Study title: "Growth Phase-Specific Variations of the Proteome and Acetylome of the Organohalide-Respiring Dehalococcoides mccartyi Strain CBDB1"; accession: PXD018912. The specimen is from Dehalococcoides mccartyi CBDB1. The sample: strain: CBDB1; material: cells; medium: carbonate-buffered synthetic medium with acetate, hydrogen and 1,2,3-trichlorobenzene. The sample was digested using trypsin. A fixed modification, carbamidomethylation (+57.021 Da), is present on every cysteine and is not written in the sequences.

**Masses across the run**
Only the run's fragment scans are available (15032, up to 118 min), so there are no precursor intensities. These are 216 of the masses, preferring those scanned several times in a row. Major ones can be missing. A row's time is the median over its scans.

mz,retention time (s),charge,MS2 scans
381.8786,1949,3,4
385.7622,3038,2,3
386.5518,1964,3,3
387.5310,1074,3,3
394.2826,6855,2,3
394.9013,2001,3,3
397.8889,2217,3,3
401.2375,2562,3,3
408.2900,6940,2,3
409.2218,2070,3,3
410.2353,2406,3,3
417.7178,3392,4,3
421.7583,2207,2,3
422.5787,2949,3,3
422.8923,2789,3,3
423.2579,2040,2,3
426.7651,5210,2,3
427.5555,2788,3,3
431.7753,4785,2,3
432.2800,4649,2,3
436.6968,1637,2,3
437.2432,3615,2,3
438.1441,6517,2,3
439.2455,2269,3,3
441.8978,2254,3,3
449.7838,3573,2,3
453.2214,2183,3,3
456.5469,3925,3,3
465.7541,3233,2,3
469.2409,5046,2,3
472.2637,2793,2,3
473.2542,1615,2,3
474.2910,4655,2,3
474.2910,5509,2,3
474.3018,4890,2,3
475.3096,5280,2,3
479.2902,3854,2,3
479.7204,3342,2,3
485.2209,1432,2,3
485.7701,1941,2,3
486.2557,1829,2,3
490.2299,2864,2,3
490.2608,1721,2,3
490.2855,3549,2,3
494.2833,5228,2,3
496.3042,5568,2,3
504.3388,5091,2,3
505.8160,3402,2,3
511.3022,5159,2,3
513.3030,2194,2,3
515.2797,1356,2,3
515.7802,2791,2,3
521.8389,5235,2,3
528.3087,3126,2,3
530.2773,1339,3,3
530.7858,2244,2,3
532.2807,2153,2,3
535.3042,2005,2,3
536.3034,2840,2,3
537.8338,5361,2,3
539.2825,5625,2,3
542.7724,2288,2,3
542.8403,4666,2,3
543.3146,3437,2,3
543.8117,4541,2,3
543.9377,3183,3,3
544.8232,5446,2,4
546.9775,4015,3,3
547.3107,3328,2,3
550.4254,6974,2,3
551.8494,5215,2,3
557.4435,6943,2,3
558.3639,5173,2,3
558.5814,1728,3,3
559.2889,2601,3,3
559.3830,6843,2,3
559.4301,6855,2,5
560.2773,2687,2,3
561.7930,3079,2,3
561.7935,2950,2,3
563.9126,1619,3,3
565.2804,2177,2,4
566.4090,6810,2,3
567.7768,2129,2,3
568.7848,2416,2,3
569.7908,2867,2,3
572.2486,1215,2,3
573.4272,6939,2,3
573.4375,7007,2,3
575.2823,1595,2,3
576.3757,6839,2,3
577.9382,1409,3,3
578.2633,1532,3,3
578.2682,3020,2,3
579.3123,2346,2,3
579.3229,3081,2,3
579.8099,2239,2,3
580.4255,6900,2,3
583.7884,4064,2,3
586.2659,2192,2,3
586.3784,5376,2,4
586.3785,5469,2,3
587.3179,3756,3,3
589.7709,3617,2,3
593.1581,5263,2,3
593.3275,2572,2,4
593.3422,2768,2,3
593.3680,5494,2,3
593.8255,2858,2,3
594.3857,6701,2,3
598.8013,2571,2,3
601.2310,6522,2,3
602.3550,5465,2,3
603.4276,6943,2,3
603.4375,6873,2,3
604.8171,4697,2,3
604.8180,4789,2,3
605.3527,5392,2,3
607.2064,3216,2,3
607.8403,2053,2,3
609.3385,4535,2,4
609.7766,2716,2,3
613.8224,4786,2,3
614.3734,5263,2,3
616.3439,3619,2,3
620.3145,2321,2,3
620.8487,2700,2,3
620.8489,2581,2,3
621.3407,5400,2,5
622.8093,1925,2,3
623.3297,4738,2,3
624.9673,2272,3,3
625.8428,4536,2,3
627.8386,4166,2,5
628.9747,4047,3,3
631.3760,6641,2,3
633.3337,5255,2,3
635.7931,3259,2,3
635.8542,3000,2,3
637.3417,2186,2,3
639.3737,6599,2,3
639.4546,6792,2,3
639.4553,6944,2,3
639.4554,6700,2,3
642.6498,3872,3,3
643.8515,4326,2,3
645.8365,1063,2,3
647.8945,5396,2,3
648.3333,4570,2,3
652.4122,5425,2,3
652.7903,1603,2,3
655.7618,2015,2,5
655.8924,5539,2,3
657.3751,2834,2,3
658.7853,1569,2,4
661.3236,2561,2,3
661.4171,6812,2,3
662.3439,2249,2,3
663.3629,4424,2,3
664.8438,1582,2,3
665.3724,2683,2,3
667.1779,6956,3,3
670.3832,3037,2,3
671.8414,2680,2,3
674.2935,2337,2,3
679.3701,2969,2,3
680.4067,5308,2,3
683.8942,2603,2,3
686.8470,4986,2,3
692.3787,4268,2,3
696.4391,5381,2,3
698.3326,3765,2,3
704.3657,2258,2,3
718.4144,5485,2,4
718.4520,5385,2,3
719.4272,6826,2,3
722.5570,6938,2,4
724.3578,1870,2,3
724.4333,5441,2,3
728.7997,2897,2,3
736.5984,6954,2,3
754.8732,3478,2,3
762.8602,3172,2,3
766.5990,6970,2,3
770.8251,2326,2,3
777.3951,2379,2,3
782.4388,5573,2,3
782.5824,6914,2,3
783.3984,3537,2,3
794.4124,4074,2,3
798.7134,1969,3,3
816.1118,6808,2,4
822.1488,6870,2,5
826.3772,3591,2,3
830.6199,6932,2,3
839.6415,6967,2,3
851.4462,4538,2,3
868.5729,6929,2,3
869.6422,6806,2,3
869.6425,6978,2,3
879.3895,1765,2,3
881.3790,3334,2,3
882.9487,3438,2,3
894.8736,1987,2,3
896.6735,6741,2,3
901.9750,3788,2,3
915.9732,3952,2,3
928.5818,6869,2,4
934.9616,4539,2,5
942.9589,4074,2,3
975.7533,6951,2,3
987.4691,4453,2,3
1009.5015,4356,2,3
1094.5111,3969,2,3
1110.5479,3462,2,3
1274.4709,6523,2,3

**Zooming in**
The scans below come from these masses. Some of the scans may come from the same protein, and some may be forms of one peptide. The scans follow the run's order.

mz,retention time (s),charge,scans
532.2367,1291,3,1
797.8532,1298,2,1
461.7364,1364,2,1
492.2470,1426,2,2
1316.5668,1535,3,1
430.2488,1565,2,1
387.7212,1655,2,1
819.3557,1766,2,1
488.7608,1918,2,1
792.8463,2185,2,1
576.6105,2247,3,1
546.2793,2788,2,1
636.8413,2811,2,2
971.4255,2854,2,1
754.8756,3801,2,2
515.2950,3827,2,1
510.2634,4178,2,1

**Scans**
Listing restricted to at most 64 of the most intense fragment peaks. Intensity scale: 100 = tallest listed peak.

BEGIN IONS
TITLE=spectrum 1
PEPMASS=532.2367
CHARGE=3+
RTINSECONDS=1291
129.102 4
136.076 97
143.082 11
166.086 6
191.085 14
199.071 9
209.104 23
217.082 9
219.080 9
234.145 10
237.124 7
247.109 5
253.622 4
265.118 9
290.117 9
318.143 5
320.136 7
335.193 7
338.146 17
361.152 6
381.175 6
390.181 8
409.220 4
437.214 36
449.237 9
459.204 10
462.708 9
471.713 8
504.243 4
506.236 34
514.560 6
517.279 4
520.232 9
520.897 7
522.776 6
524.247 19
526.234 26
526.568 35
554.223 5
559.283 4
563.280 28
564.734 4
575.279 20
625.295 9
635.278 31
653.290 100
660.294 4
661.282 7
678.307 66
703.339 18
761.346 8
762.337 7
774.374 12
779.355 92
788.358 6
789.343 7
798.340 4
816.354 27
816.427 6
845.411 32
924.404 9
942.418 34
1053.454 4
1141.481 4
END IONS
Peak assignments: 234.145 [y2]; 335.193 [y3]; 449.237 [y4]; 563.280 [y5]; 678.307 [y6]; 779.355 [y7]; 390.181 [y7(2+)]; 942.418 [y8]; 471.713 [y8(2+)]; 209.104 [b2]; 338.146 [b3]; 437.214 [b4]; 524.247 [b5]; 653.290 [b6]; 816.354 [b7]; 459.204 [b8(2+)]; 129.102 [y1-H2O]; 660.294 [y6-H2O]; 661.282 [y6-NH3]; 761.346 [y7-H2O]; 381.175 [y7-H2O(2+)]; 924.404 [y8-H2O]; 462.708 [y8-H2O(2+)]; 1053.454 [y9-H2O]; 320.136 [b3-H2O]; 506.236 [b5-H2O]; 253.622 [b5-H2O(2+)]; 635.278 [b6-H2O]; 318.143 [b6-H2O(2+)]; 798.340 [b7-H2O]; 564.734 [b10-H2O(2+)]; 409.220 [a4]; 625.295 [a6]; 788.358 [a7]; 526.234 [precursor-H2O(3+)]; 199.071 [internal SE-H2O]; 217.082 [internal SE]; 237.124 [internal YT-CO]; 247.109 [internal YT-H2O]; 265.118 [internal YT]; 136.076 [imm(Y)]; 526.568 [precursor-H2O(3+) iso1]
Candidates: {"HAEVSEYTDNNTSK": 0.99}
Probably mixed in: SMAAQAEAER/2 at m/z 532.25, with 219.080 [b2]; 290.117 [b3]; 361.152 [b4]; 504.243 [y4]; 575.279 [y5]; 703.339 [y6]; 774.374 [y7]; 845.411 [y8]

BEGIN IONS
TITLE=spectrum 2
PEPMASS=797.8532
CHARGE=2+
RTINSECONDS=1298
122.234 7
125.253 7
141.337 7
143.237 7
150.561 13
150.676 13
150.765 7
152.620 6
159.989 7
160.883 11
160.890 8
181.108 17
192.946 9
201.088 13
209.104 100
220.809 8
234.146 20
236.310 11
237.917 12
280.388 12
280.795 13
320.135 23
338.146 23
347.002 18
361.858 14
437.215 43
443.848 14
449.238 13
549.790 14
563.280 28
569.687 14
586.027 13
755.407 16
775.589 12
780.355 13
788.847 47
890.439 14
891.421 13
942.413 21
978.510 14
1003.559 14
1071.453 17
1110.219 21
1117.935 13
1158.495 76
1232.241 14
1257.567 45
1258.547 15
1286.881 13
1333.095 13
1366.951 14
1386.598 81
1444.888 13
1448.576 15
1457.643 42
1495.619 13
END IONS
Same neutral mass as scan 1, in a different charge state and at about the same time. Recurring here: that scan's b2, b3, b4, y2, y4, y5 and y8.
Peak assignments: 234.146 [y2]; 449.238 [y4]; 563.280 [y5]; 942.413 [y8]; 1071.453 [y9]; 1158.495 [y10]; 1257.567 [y11]; 1386.598 [y12]; 1457.643 [y13]; 209.104 [b2]; 338.146 [b3]; 437.215 [b4]; 1448.576 [b13]; 320.135 [b3-H2O]; 181.108 [a2]; 788.847 [precursor-H2O(2+)]; 201.088 [internal AE]
Candidates: {"HAEVSEYTDNNTSK": 0.99}

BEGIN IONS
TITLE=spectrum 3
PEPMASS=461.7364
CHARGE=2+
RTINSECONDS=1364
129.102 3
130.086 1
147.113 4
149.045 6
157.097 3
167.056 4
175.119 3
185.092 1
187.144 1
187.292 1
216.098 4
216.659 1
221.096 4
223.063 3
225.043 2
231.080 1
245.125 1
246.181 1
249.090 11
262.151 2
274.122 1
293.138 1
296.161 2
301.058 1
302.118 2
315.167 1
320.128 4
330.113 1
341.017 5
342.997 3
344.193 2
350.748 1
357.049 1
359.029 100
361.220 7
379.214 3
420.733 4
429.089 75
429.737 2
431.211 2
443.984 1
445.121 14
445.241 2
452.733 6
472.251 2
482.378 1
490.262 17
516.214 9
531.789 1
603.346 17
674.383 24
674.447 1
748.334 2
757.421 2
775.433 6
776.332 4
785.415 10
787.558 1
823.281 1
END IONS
Peak assignments: 175.119 [y1]; 262.151 [y2]; 361.220 [y3]; 490.262 [y4]; 603.346 [y5]; 674.383 [y6]; 775.433 [y7]; 249.090 [b2]; 320.128 [b3]; 245.125 [y2-NH3]; 344.193 [y3-NH3]; 472.251 [y4-H2O]; 757.421 [y7-H2O]; 379.214 [y7-H2O(2+)]; 185.092 [b2-CH4SO]; 231.080 [b2-H2O]; 302.118 [b3-H2O]; 221.096 [a2]; 429.737 [precursor-CH4SO(2+)]; 452.733 [precursor-H2O(2+)]
Candidates: {"M[Oxidation]TAIEVSR": 0.99}

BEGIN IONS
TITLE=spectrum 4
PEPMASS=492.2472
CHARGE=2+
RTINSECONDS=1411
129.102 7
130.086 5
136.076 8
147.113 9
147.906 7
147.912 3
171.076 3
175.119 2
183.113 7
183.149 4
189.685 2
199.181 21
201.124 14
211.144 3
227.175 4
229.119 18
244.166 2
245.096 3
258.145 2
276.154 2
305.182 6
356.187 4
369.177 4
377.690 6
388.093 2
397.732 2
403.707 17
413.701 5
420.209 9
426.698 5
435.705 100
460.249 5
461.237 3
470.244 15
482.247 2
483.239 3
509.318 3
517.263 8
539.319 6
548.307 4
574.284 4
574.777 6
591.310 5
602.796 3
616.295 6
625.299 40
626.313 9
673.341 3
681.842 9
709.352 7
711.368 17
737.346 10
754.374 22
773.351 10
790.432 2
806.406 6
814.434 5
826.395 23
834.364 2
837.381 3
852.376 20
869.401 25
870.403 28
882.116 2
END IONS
Peak assignments: 147.113 [y1]; 626.313 [y6]; 773.351 [y7]; 870.403 [y8]; 435.705 [y8(2+)]; 211.144 [b2]; 837.381 [b8]; 129.102 [y1-H2O]; 130.086 [y1-NH3]; 709.352 [y7-CH4SO]; 806.406 [y8-CH4SO]; 403.707 [y8-CH4SO(2+)]; 426.698 [y8-H2O(2+)]; 183.149 [a2]; 460.249 [precursor-CH4SO(2+)]; 483.239 [precursor-H2O(2+)]; 136.076 [imm(Y)]
Candidates: {"IPM[Oxidation]TASGYK": 0.50}

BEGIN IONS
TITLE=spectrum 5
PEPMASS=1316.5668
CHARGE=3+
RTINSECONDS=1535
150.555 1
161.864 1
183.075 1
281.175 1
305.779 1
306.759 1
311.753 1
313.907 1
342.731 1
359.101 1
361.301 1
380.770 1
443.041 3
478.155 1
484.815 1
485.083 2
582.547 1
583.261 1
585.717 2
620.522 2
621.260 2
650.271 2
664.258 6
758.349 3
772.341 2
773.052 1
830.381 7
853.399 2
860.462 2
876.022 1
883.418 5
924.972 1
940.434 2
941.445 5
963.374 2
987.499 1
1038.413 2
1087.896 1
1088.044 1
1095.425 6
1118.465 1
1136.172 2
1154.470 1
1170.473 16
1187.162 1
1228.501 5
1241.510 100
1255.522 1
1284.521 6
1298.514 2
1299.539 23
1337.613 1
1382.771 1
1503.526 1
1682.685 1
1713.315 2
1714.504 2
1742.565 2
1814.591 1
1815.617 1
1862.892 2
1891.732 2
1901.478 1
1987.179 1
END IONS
Peak assignments: nothing assigned
Candidates: unidentified

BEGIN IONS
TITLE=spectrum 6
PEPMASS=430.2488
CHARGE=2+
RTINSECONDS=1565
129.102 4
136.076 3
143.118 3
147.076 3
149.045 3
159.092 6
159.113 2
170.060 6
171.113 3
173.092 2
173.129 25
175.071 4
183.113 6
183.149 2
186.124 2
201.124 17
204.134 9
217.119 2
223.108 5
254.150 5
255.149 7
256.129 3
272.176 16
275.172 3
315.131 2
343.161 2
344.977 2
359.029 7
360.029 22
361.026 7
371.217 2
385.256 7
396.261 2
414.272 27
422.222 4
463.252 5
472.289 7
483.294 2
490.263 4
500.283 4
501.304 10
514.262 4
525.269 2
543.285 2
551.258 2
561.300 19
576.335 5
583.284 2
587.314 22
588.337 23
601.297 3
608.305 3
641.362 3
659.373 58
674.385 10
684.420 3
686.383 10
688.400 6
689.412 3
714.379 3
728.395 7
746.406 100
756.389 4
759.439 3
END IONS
Peak assignments: 204.134 [y2]; 414.272 [y4]; 501.304 [y5]; 588.337 [y6]; 659.373 [y7]; 746.406 [y8]; 201.124 [b2]; 129.102 [y1-H2O]; 186.124 [y2-H2O]; 396.261 [y4-H2O]; 483.294 [y5-H2O]; 641.362 [y7-H2O]; 728.395 [y8-H2O]; 183.113 [b2-H2O]; 254.150 [b3-H2O]; 525.269 [b6-H2O]; 173.129 [a2]; 143.118 [internal IG-CO]; 147.076 [internal SS-CO]; 171.113 [internal IG]; 175.071 [internal SS]; 343.161 [internal ASSP]
Candidates: {"ISASSPIGK": 0.99}
Probably mixed in: WIATNAGK/2 at m/z 430.73, with 275.172 [y3]; 490.263 [y5]; 561.300 [y6]; 674.385 [y7]

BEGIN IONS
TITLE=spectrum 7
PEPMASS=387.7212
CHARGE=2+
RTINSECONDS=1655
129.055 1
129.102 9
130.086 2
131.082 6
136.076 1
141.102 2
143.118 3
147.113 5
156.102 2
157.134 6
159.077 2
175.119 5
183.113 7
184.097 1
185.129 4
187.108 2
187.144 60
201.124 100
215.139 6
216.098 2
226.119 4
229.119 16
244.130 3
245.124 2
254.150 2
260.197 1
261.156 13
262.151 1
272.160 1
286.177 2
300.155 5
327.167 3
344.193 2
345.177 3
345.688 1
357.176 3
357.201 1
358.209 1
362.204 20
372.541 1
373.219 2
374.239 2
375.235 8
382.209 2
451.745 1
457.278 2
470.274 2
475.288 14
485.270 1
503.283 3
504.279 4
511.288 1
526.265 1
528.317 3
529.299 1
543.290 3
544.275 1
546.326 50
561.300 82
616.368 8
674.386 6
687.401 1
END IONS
Peak assignments: 147.113 [y1]; 261.156 [y2]; 362.204 [y3]; 475.288 [y4]; 546.326 [y5]; 229.119 [b2]; 300.155 [b3]; 129.102 [y1-H2O]; 130.086 [y1-NH3]; 244.130 [y2-NH3]; 344.193 [y3-H2O]; 345.177 [y3-NH3]; 457.278 [y4-H2O]; 528.317 [y5-H2O]; 529.299 [y5-NH3]; 201.124 [a2]; 272.160 [a3]; 157.134 [internal LA-CO]; 185.129 [internal LA]; 216.098 [internal TN]; 286.177 [internal ALT]
Candidates: {"DLALTNK": 0.90}
Probably mixed in: TLGELSR/2 at m/z 388.22, with 175.119 [y1]; 215.139 [b2]; 262.151 [y2]; 375.235 [y3]; 504.279 [y4]; 561.300 [y5]; 674.386 [y6]

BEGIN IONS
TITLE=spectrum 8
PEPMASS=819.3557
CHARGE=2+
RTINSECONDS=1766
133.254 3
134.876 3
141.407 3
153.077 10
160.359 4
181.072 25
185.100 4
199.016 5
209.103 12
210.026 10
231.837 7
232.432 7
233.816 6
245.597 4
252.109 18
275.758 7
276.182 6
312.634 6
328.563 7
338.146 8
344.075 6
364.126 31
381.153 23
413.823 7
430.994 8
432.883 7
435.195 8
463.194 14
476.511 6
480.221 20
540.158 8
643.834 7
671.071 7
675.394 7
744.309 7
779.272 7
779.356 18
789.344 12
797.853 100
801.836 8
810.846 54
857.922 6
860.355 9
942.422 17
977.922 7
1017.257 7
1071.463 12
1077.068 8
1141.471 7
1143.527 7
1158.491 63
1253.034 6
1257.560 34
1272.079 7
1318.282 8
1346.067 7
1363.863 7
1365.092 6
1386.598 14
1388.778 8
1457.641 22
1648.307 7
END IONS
Compared with scan 2, this peptide measures about 43.00 Da heavier. Shared peaks include that scan's y8, y9, y10, y11, y12 and y13. Shifted by that mass: that scan's b2 to 252.109, b3 to 381.153, b4 to 480.221.
Peak assignments: 779.356 [y7]; 942.422 [y8]; 1071.463 [y9]; 1158.491 [y10]; 1257.560 [y11]; 1386.598 [y12]; 1457.641 [y13]; 181.072 [b1]; 252.109 [b2]; 381.153 [b3]; 480.221 [b4]; 463.194 [y8-NH3(2+)]; 1141.471 [y10-NH3]; 153.077 [a1]; 810.846 [precursor-NH3(2+)]
Candidates: {"[Carbamyl]-HAEVSEYTDNNTSK": 0.90}

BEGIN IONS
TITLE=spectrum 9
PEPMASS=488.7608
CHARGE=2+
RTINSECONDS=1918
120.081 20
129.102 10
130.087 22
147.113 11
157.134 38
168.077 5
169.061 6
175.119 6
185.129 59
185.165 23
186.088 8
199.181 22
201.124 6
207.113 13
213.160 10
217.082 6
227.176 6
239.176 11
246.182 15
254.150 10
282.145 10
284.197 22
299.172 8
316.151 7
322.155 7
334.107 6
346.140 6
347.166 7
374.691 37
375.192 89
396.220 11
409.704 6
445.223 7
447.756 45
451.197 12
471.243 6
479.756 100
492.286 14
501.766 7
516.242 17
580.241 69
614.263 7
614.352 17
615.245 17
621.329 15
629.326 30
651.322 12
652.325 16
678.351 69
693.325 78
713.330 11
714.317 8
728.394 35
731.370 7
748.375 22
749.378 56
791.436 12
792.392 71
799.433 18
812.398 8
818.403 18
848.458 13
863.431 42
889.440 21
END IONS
Peak assignments: 175.119 [y1]; 322.155 [y2]; 451.197 [y3]; 580.241 [y4]; 693.325 [y5]; 347.166 [y5(2+)]; 792.392 [y6]; 863.431 [y7]; 185.129 [b2]; 284.197 [b3]; 516.242 [y4-CH4SO]; 629.326 [y5-CH4SO]; 728.394 [y6-CH4SO]; 799.433 [y7-CH4SO]; 157.134 [a2]; 479.756 [precursor-H2O(2+)]; 471.243 [internal VIEE]
Candidates: {"IAVIEEM[Oxidation]R": 0.98}
Probably mixed in: QGLGEM[Oxidation]VVK/2 at m/z 488.76, with 147.113 [y1]; 186.088 [b2]; 246.182 [y2]; 299.172 [b3]; 492.286 [y4]; 621.329 [y5]; 678.351 [y6]; 791.436 [y7]; 848.458 [y8]

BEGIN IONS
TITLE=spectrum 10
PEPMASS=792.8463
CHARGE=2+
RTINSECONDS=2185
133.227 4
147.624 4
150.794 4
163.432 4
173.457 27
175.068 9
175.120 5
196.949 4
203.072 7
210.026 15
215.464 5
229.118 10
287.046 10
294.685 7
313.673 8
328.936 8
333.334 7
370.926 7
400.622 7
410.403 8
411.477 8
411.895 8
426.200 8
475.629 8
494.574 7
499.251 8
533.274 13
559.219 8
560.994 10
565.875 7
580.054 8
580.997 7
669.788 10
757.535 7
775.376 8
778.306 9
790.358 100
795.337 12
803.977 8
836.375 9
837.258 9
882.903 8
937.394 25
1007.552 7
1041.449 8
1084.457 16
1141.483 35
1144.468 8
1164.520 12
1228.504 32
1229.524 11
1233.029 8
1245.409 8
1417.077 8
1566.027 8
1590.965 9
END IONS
Peak assignments: 790.358 [y8]; 937.394 [y9]; 1084.457 [y10]; 1141.483 [y11]; 1228.504 [y12]; 229.118 [b2]; 795.337 [b7]; 1164.520 [y12-CH4SO]; 669.788 [y13-H2O(2+)]; 426.200 [b4-H2O]; 778.306 [b7-NH3]
Candidates: {"LDQSGFM[Oxidation]PADSDSAK": 0.90}

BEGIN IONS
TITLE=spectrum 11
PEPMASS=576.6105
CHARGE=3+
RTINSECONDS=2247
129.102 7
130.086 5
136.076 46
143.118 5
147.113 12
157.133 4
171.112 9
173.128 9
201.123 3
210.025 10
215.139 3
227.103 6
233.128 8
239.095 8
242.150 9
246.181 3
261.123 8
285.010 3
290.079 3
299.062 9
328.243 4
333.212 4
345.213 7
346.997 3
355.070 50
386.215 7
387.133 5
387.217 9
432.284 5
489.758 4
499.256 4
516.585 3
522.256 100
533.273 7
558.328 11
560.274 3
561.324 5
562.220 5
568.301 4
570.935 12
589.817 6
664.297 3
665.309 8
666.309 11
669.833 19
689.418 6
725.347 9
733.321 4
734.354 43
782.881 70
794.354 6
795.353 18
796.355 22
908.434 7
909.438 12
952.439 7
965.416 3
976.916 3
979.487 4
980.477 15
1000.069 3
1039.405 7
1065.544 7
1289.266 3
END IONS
Peak assignments: 147.113 [y1]; 246.181 [y2]; 333.212 [y3]; 432.284 [y4]; 561.324 [y5]; 689.418 [y6]; 345.213 [y6(2+)]; 489.758 [y9(2+)]; 1065.544 [y10]; 533.273 [y10(2+)]; 589.817 [y11(2+)]; 669.833 [y12(2+)]; 734.354 [y13(2+)]; 782.881 [y14(2+)]; 522.256 [y14(3+)]; 261.123 [b2]; 1039.405 [b9]; 129.102 [y1-H2O]; 130.086 [y1-NH3]; 725.347 [y13-H2O(2+)]; 233.128 [a2]; 570.935 [precursor-NH3(3+)]; 173.128 [internal IS-CO]; 201.123 [internal IS]; 227.103 [internal PE]; 290.079 [internal EC]; 387.133 [internal PEC]; 136.076 [imm(Y)]
Candidates: {"YPECISSSDKEVSVK": 0.99}

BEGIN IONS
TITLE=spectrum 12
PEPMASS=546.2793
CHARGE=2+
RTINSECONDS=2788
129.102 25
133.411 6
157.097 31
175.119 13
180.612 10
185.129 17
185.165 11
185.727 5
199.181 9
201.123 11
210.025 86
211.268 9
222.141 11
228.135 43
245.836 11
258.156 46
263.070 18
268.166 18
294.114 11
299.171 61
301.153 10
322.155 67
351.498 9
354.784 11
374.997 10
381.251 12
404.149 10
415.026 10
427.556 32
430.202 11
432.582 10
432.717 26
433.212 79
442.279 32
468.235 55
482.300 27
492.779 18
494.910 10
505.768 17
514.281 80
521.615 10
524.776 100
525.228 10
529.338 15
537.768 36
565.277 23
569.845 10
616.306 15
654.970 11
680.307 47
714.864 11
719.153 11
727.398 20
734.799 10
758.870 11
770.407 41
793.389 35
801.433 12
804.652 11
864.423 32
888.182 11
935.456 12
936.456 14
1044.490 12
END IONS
Peak assignments: 175.119 [y1]; 322.155 [y2]; 565.277 [y4]; 680.307 [y5]; 793.389 [y6]; 864.423 [y7]; 432.717 [y7(2+)]; 935.456 [y8]; 468.235 [y8(2+)]; 157.097 [b1]; 228.135 [b2]; 299.171 [b3]; 770.407 [b7]; 258.156 [y2-CH4SO]; 616.306 [y5-CH4SO]; 129.102 [a1]; 514.281 [precursor-CH4SO(2+)]; 537.768 [precursor-NH3(2+)]; 936.456 [y8 iso1]
Candidates: {"[Carbamyl]-LAALDKDM[Oxidation]R": 0.85}

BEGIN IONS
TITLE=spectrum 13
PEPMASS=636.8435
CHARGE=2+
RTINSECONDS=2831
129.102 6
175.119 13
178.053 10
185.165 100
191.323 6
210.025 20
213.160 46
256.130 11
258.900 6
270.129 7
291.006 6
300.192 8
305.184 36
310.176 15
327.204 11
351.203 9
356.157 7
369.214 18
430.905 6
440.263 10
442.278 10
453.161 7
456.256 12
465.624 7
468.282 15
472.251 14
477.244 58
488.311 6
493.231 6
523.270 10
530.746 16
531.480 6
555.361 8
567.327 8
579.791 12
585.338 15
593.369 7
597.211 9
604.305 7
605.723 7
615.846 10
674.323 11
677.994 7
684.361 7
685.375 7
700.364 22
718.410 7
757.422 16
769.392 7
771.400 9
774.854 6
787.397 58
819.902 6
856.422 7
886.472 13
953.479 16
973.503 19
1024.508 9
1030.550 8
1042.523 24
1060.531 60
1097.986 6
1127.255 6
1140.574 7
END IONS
Peak assignments: nothing assigned
Candidates: none found

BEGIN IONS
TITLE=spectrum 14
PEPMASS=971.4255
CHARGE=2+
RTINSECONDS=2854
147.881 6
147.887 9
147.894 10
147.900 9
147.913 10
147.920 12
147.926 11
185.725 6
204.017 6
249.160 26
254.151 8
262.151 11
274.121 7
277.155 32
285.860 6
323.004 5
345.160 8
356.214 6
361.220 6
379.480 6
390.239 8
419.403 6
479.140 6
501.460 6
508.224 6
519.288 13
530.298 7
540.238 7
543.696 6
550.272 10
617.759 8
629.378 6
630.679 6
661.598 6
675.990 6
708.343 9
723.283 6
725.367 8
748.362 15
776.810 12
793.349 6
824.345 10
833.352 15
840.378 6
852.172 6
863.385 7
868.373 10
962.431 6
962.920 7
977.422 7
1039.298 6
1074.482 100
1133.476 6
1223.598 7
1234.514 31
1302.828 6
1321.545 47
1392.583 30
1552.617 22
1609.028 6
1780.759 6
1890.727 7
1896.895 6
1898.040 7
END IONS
Peak assignments: 262.151 [y2]; 361.220 [y3]; 519.288 [y5]; 748.362 [y8]; 863.385 [y9]; 977.422 [y10]; 1074.482 [y11]; 1234.514 [y12]; 617.759 [y12(2+)]; 1321.545 [y13]; 1392.583 [y14]; 1552.617 [y15]; 776.810 [y15(2+)]; 833.352 [y16(2+)]; 277.155 [b2]; 390.239 [b3]; 550.272 [b4]; 708.343 [b6]; 868.373 [b7]; 824.345 [y16-H2O(2+)]; 249.160 [a2]; 840.378 [a7]; 962.431 [precursor-H2O(2+)]; 962.920 [precursor-NH3(2+)]; 274.121 [internal IC]; 345.160 [internal ICA]; 479.140 [internal CASC]
Candidates: {"YIICASCPNDGGDGTVSR": 0.99}

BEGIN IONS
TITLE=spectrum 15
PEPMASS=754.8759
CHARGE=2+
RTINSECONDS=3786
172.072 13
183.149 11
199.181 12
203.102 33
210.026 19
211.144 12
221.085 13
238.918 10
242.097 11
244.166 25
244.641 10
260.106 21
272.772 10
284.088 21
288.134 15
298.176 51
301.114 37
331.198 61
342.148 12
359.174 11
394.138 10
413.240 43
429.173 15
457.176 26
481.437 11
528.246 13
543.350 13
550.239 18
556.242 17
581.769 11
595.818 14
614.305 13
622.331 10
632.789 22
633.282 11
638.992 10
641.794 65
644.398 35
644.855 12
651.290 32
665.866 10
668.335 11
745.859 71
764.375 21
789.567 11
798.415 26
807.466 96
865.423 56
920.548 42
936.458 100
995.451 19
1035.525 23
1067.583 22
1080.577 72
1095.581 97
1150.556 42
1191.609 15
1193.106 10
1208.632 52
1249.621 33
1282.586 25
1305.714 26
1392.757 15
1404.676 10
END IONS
Peak assignments: 244.166 [y2]; 331.198 [y3]; 543.350 [y5]; 644.398 [y6]; 807.466 [y7]; 920.548 [y8]; 1080.577 [y9]; 1208.632 [y10]; 172.072 [b2]; 301.114 [b3]; 429.173 [b4]; 413.240 [y4-NH3]; 1191.609 [y10-NH3]; 595.818 [y10-H2O(2+)]; 284.088 [b3-NH3]
Candidates: {"NGEQCIYTLVSPK": 0.99}

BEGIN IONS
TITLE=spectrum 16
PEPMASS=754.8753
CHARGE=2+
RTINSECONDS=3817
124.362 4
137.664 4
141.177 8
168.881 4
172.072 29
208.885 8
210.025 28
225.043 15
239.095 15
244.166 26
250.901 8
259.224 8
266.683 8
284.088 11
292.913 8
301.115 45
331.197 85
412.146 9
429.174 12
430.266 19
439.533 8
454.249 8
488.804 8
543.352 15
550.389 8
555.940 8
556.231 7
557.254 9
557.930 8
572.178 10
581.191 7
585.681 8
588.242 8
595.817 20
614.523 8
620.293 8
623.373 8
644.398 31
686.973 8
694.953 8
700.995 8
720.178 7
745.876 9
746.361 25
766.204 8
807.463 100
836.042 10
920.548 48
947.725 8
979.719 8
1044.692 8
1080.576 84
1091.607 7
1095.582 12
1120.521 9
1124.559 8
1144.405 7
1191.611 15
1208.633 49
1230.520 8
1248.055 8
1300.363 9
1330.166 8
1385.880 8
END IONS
The same precursor as scan 15. The peaks in common include scan 15's y2, y3, y5, y6, y7, y8, y9 and y10.
Peak assignments: 244.166 [y2]; 331.197 [y3]; 430.266 [y4]; 543.352 [y5]; 644.398 [y6]; 807.463 [y7]; 920.548 [y8]; 1080.576 [y9]; 1208.633 [y10]; 172.072 [b2]; 301.115 [b3]; 429.174 [b4]; 1191.611 [y10-NH3]; 595.817 [y10-H2O(2+)]; 284.088 [b3-NH3]; 412.146 [b4-NH3]; 572.178 [b5-NH3]; 745.876 [precursor-H2O(2+)]; 746.361 [precursor-NH3(2+)]
Candidates: {"NGEQCIYTLVSPK": 0.99}

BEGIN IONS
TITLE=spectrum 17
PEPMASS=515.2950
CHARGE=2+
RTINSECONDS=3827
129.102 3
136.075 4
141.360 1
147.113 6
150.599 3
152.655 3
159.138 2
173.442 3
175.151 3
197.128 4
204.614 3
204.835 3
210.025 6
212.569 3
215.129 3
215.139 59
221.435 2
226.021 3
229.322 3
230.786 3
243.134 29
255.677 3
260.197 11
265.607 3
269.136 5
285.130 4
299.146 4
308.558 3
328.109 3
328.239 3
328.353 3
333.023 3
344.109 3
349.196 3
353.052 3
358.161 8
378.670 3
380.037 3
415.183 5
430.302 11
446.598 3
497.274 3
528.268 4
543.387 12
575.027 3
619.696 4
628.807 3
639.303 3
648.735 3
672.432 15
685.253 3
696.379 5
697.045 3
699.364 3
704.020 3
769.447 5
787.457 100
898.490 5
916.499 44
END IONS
Peak assignments: 147.113 [y1]; 260.197 [y2]; 430.302 [y4]; 543.387 [y5]; 672.432 [y6]; 787.457 [y7]; 916.499 [y8]; 243.134 [b2]; 358.161 [b3]; 129.102 [y1-H2O]; 769.447 [y7-H2O]; 898.490 [y8-H2O]; 639.303 [b6-H2O]; 215.139 [a2]; 415.183 [internal DELG]
Candidates: {"LEDELGILK": 0.99}

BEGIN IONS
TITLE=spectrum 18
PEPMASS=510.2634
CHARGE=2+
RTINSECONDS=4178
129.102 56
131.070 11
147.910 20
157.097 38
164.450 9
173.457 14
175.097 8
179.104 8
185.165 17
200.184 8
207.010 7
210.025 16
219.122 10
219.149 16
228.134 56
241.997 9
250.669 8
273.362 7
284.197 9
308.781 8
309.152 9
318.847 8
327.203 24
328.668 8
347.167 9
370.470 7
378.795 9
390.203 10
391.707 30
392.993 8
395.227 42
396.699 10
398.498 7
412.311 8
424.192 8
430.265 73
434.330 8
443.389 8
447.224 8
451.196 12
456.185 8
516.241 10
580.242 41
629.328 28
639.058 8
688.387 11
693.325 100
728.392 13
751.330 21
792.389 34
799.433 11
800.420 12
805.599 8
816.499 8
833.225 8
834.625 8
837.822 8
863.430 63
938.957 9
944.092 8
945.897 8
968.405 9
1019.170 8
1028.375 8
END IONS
Compared with scan 9, the neutral mass is about 43.01 Da heavier. Shared peaks include scan 9's y3, y4, y5, y5(2+), y6 and y7. Shifted by that mass: that scan's b2 to 228.134, b3 to 327.203.
Peak assignments: 451.196 [y3]; 580.242 [y4]; 693.325 [y5]; 347.167 [y5(2+)]; 792.389 [y6]; 396.699 [y6(2+)]; 863.430 [y7]; 157.097 [b1]; 228.134 [b2]; 327.203 [b3]; 516.241 [y4-CH4SO]; 629.328 [y5-CH4SO]; 728.392 [y6-CH4SO]; 799.433 [y7-CH4SO]; 129.102 [a1]; 284.197 [internal AVI]
Candidates: {"[Carbamyl]-IAVIEEM[Oxidation]R": 0.90}

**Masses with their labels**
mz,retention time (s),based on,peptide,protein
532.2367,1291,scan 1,HAEVSEYTDNNTSK,greA
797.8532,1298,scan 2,HAEVSEYTDNNTSK,greA
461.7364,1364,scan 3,M[Oxidation]TAIEVSR,greA
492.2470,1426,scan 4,IPM[Oxidation]TASGYK (uncertain),"greA, if the peptide is right"
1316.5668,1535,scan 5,unknown,-
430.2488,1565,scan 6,ISASSPIGK,greA
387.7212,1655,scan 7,DLALTNK,cbdbA359
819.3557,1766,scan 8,[Carbamyl]-HAEVSEYTDNNTSK,greA
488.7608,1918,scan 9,IAVIEEM[Oxidation]R,greA
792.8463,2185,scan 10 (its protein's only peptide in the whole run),LDQSGFM[Oxidation]PADSDSAK,cbdbA856 (rests on one peptide)
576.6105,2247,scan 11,YPECISSSDKEVSVK,greA
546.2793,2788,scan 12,[Carbamyl]-LAALDKDM[Oxidation]R,greA
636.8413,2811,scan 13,unknown,-
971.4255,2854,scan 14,YIICASCPNDGGDGTVSR,cbdbA359
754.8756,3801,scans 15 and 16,NGEQCIYTLVSPK,greA
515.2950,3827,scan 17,LEDELGILK,greA
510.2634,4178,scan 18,[Carbamyl]-IAVIEEM[Oxidation]R,greA

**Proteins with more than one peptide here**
- Scans 1, 2, 3, 6, 8, 9, 11, 12, 15, 16, 17 and 18: 8 peptides of Transcription elongation factor GreA (greA, A0A142VA13). These scans cover residues 45-67, 124-132, 136-152, 180-193, 207-219 and 228-236 of its 266 residues. Scan 4 may belong here too.
- Scans 7 and 14: 2 peptides of Conserved domain protein (cbdbA359, A0A916NUA7). These scans cover residues 6-12 and 30-47 of its 79 residues.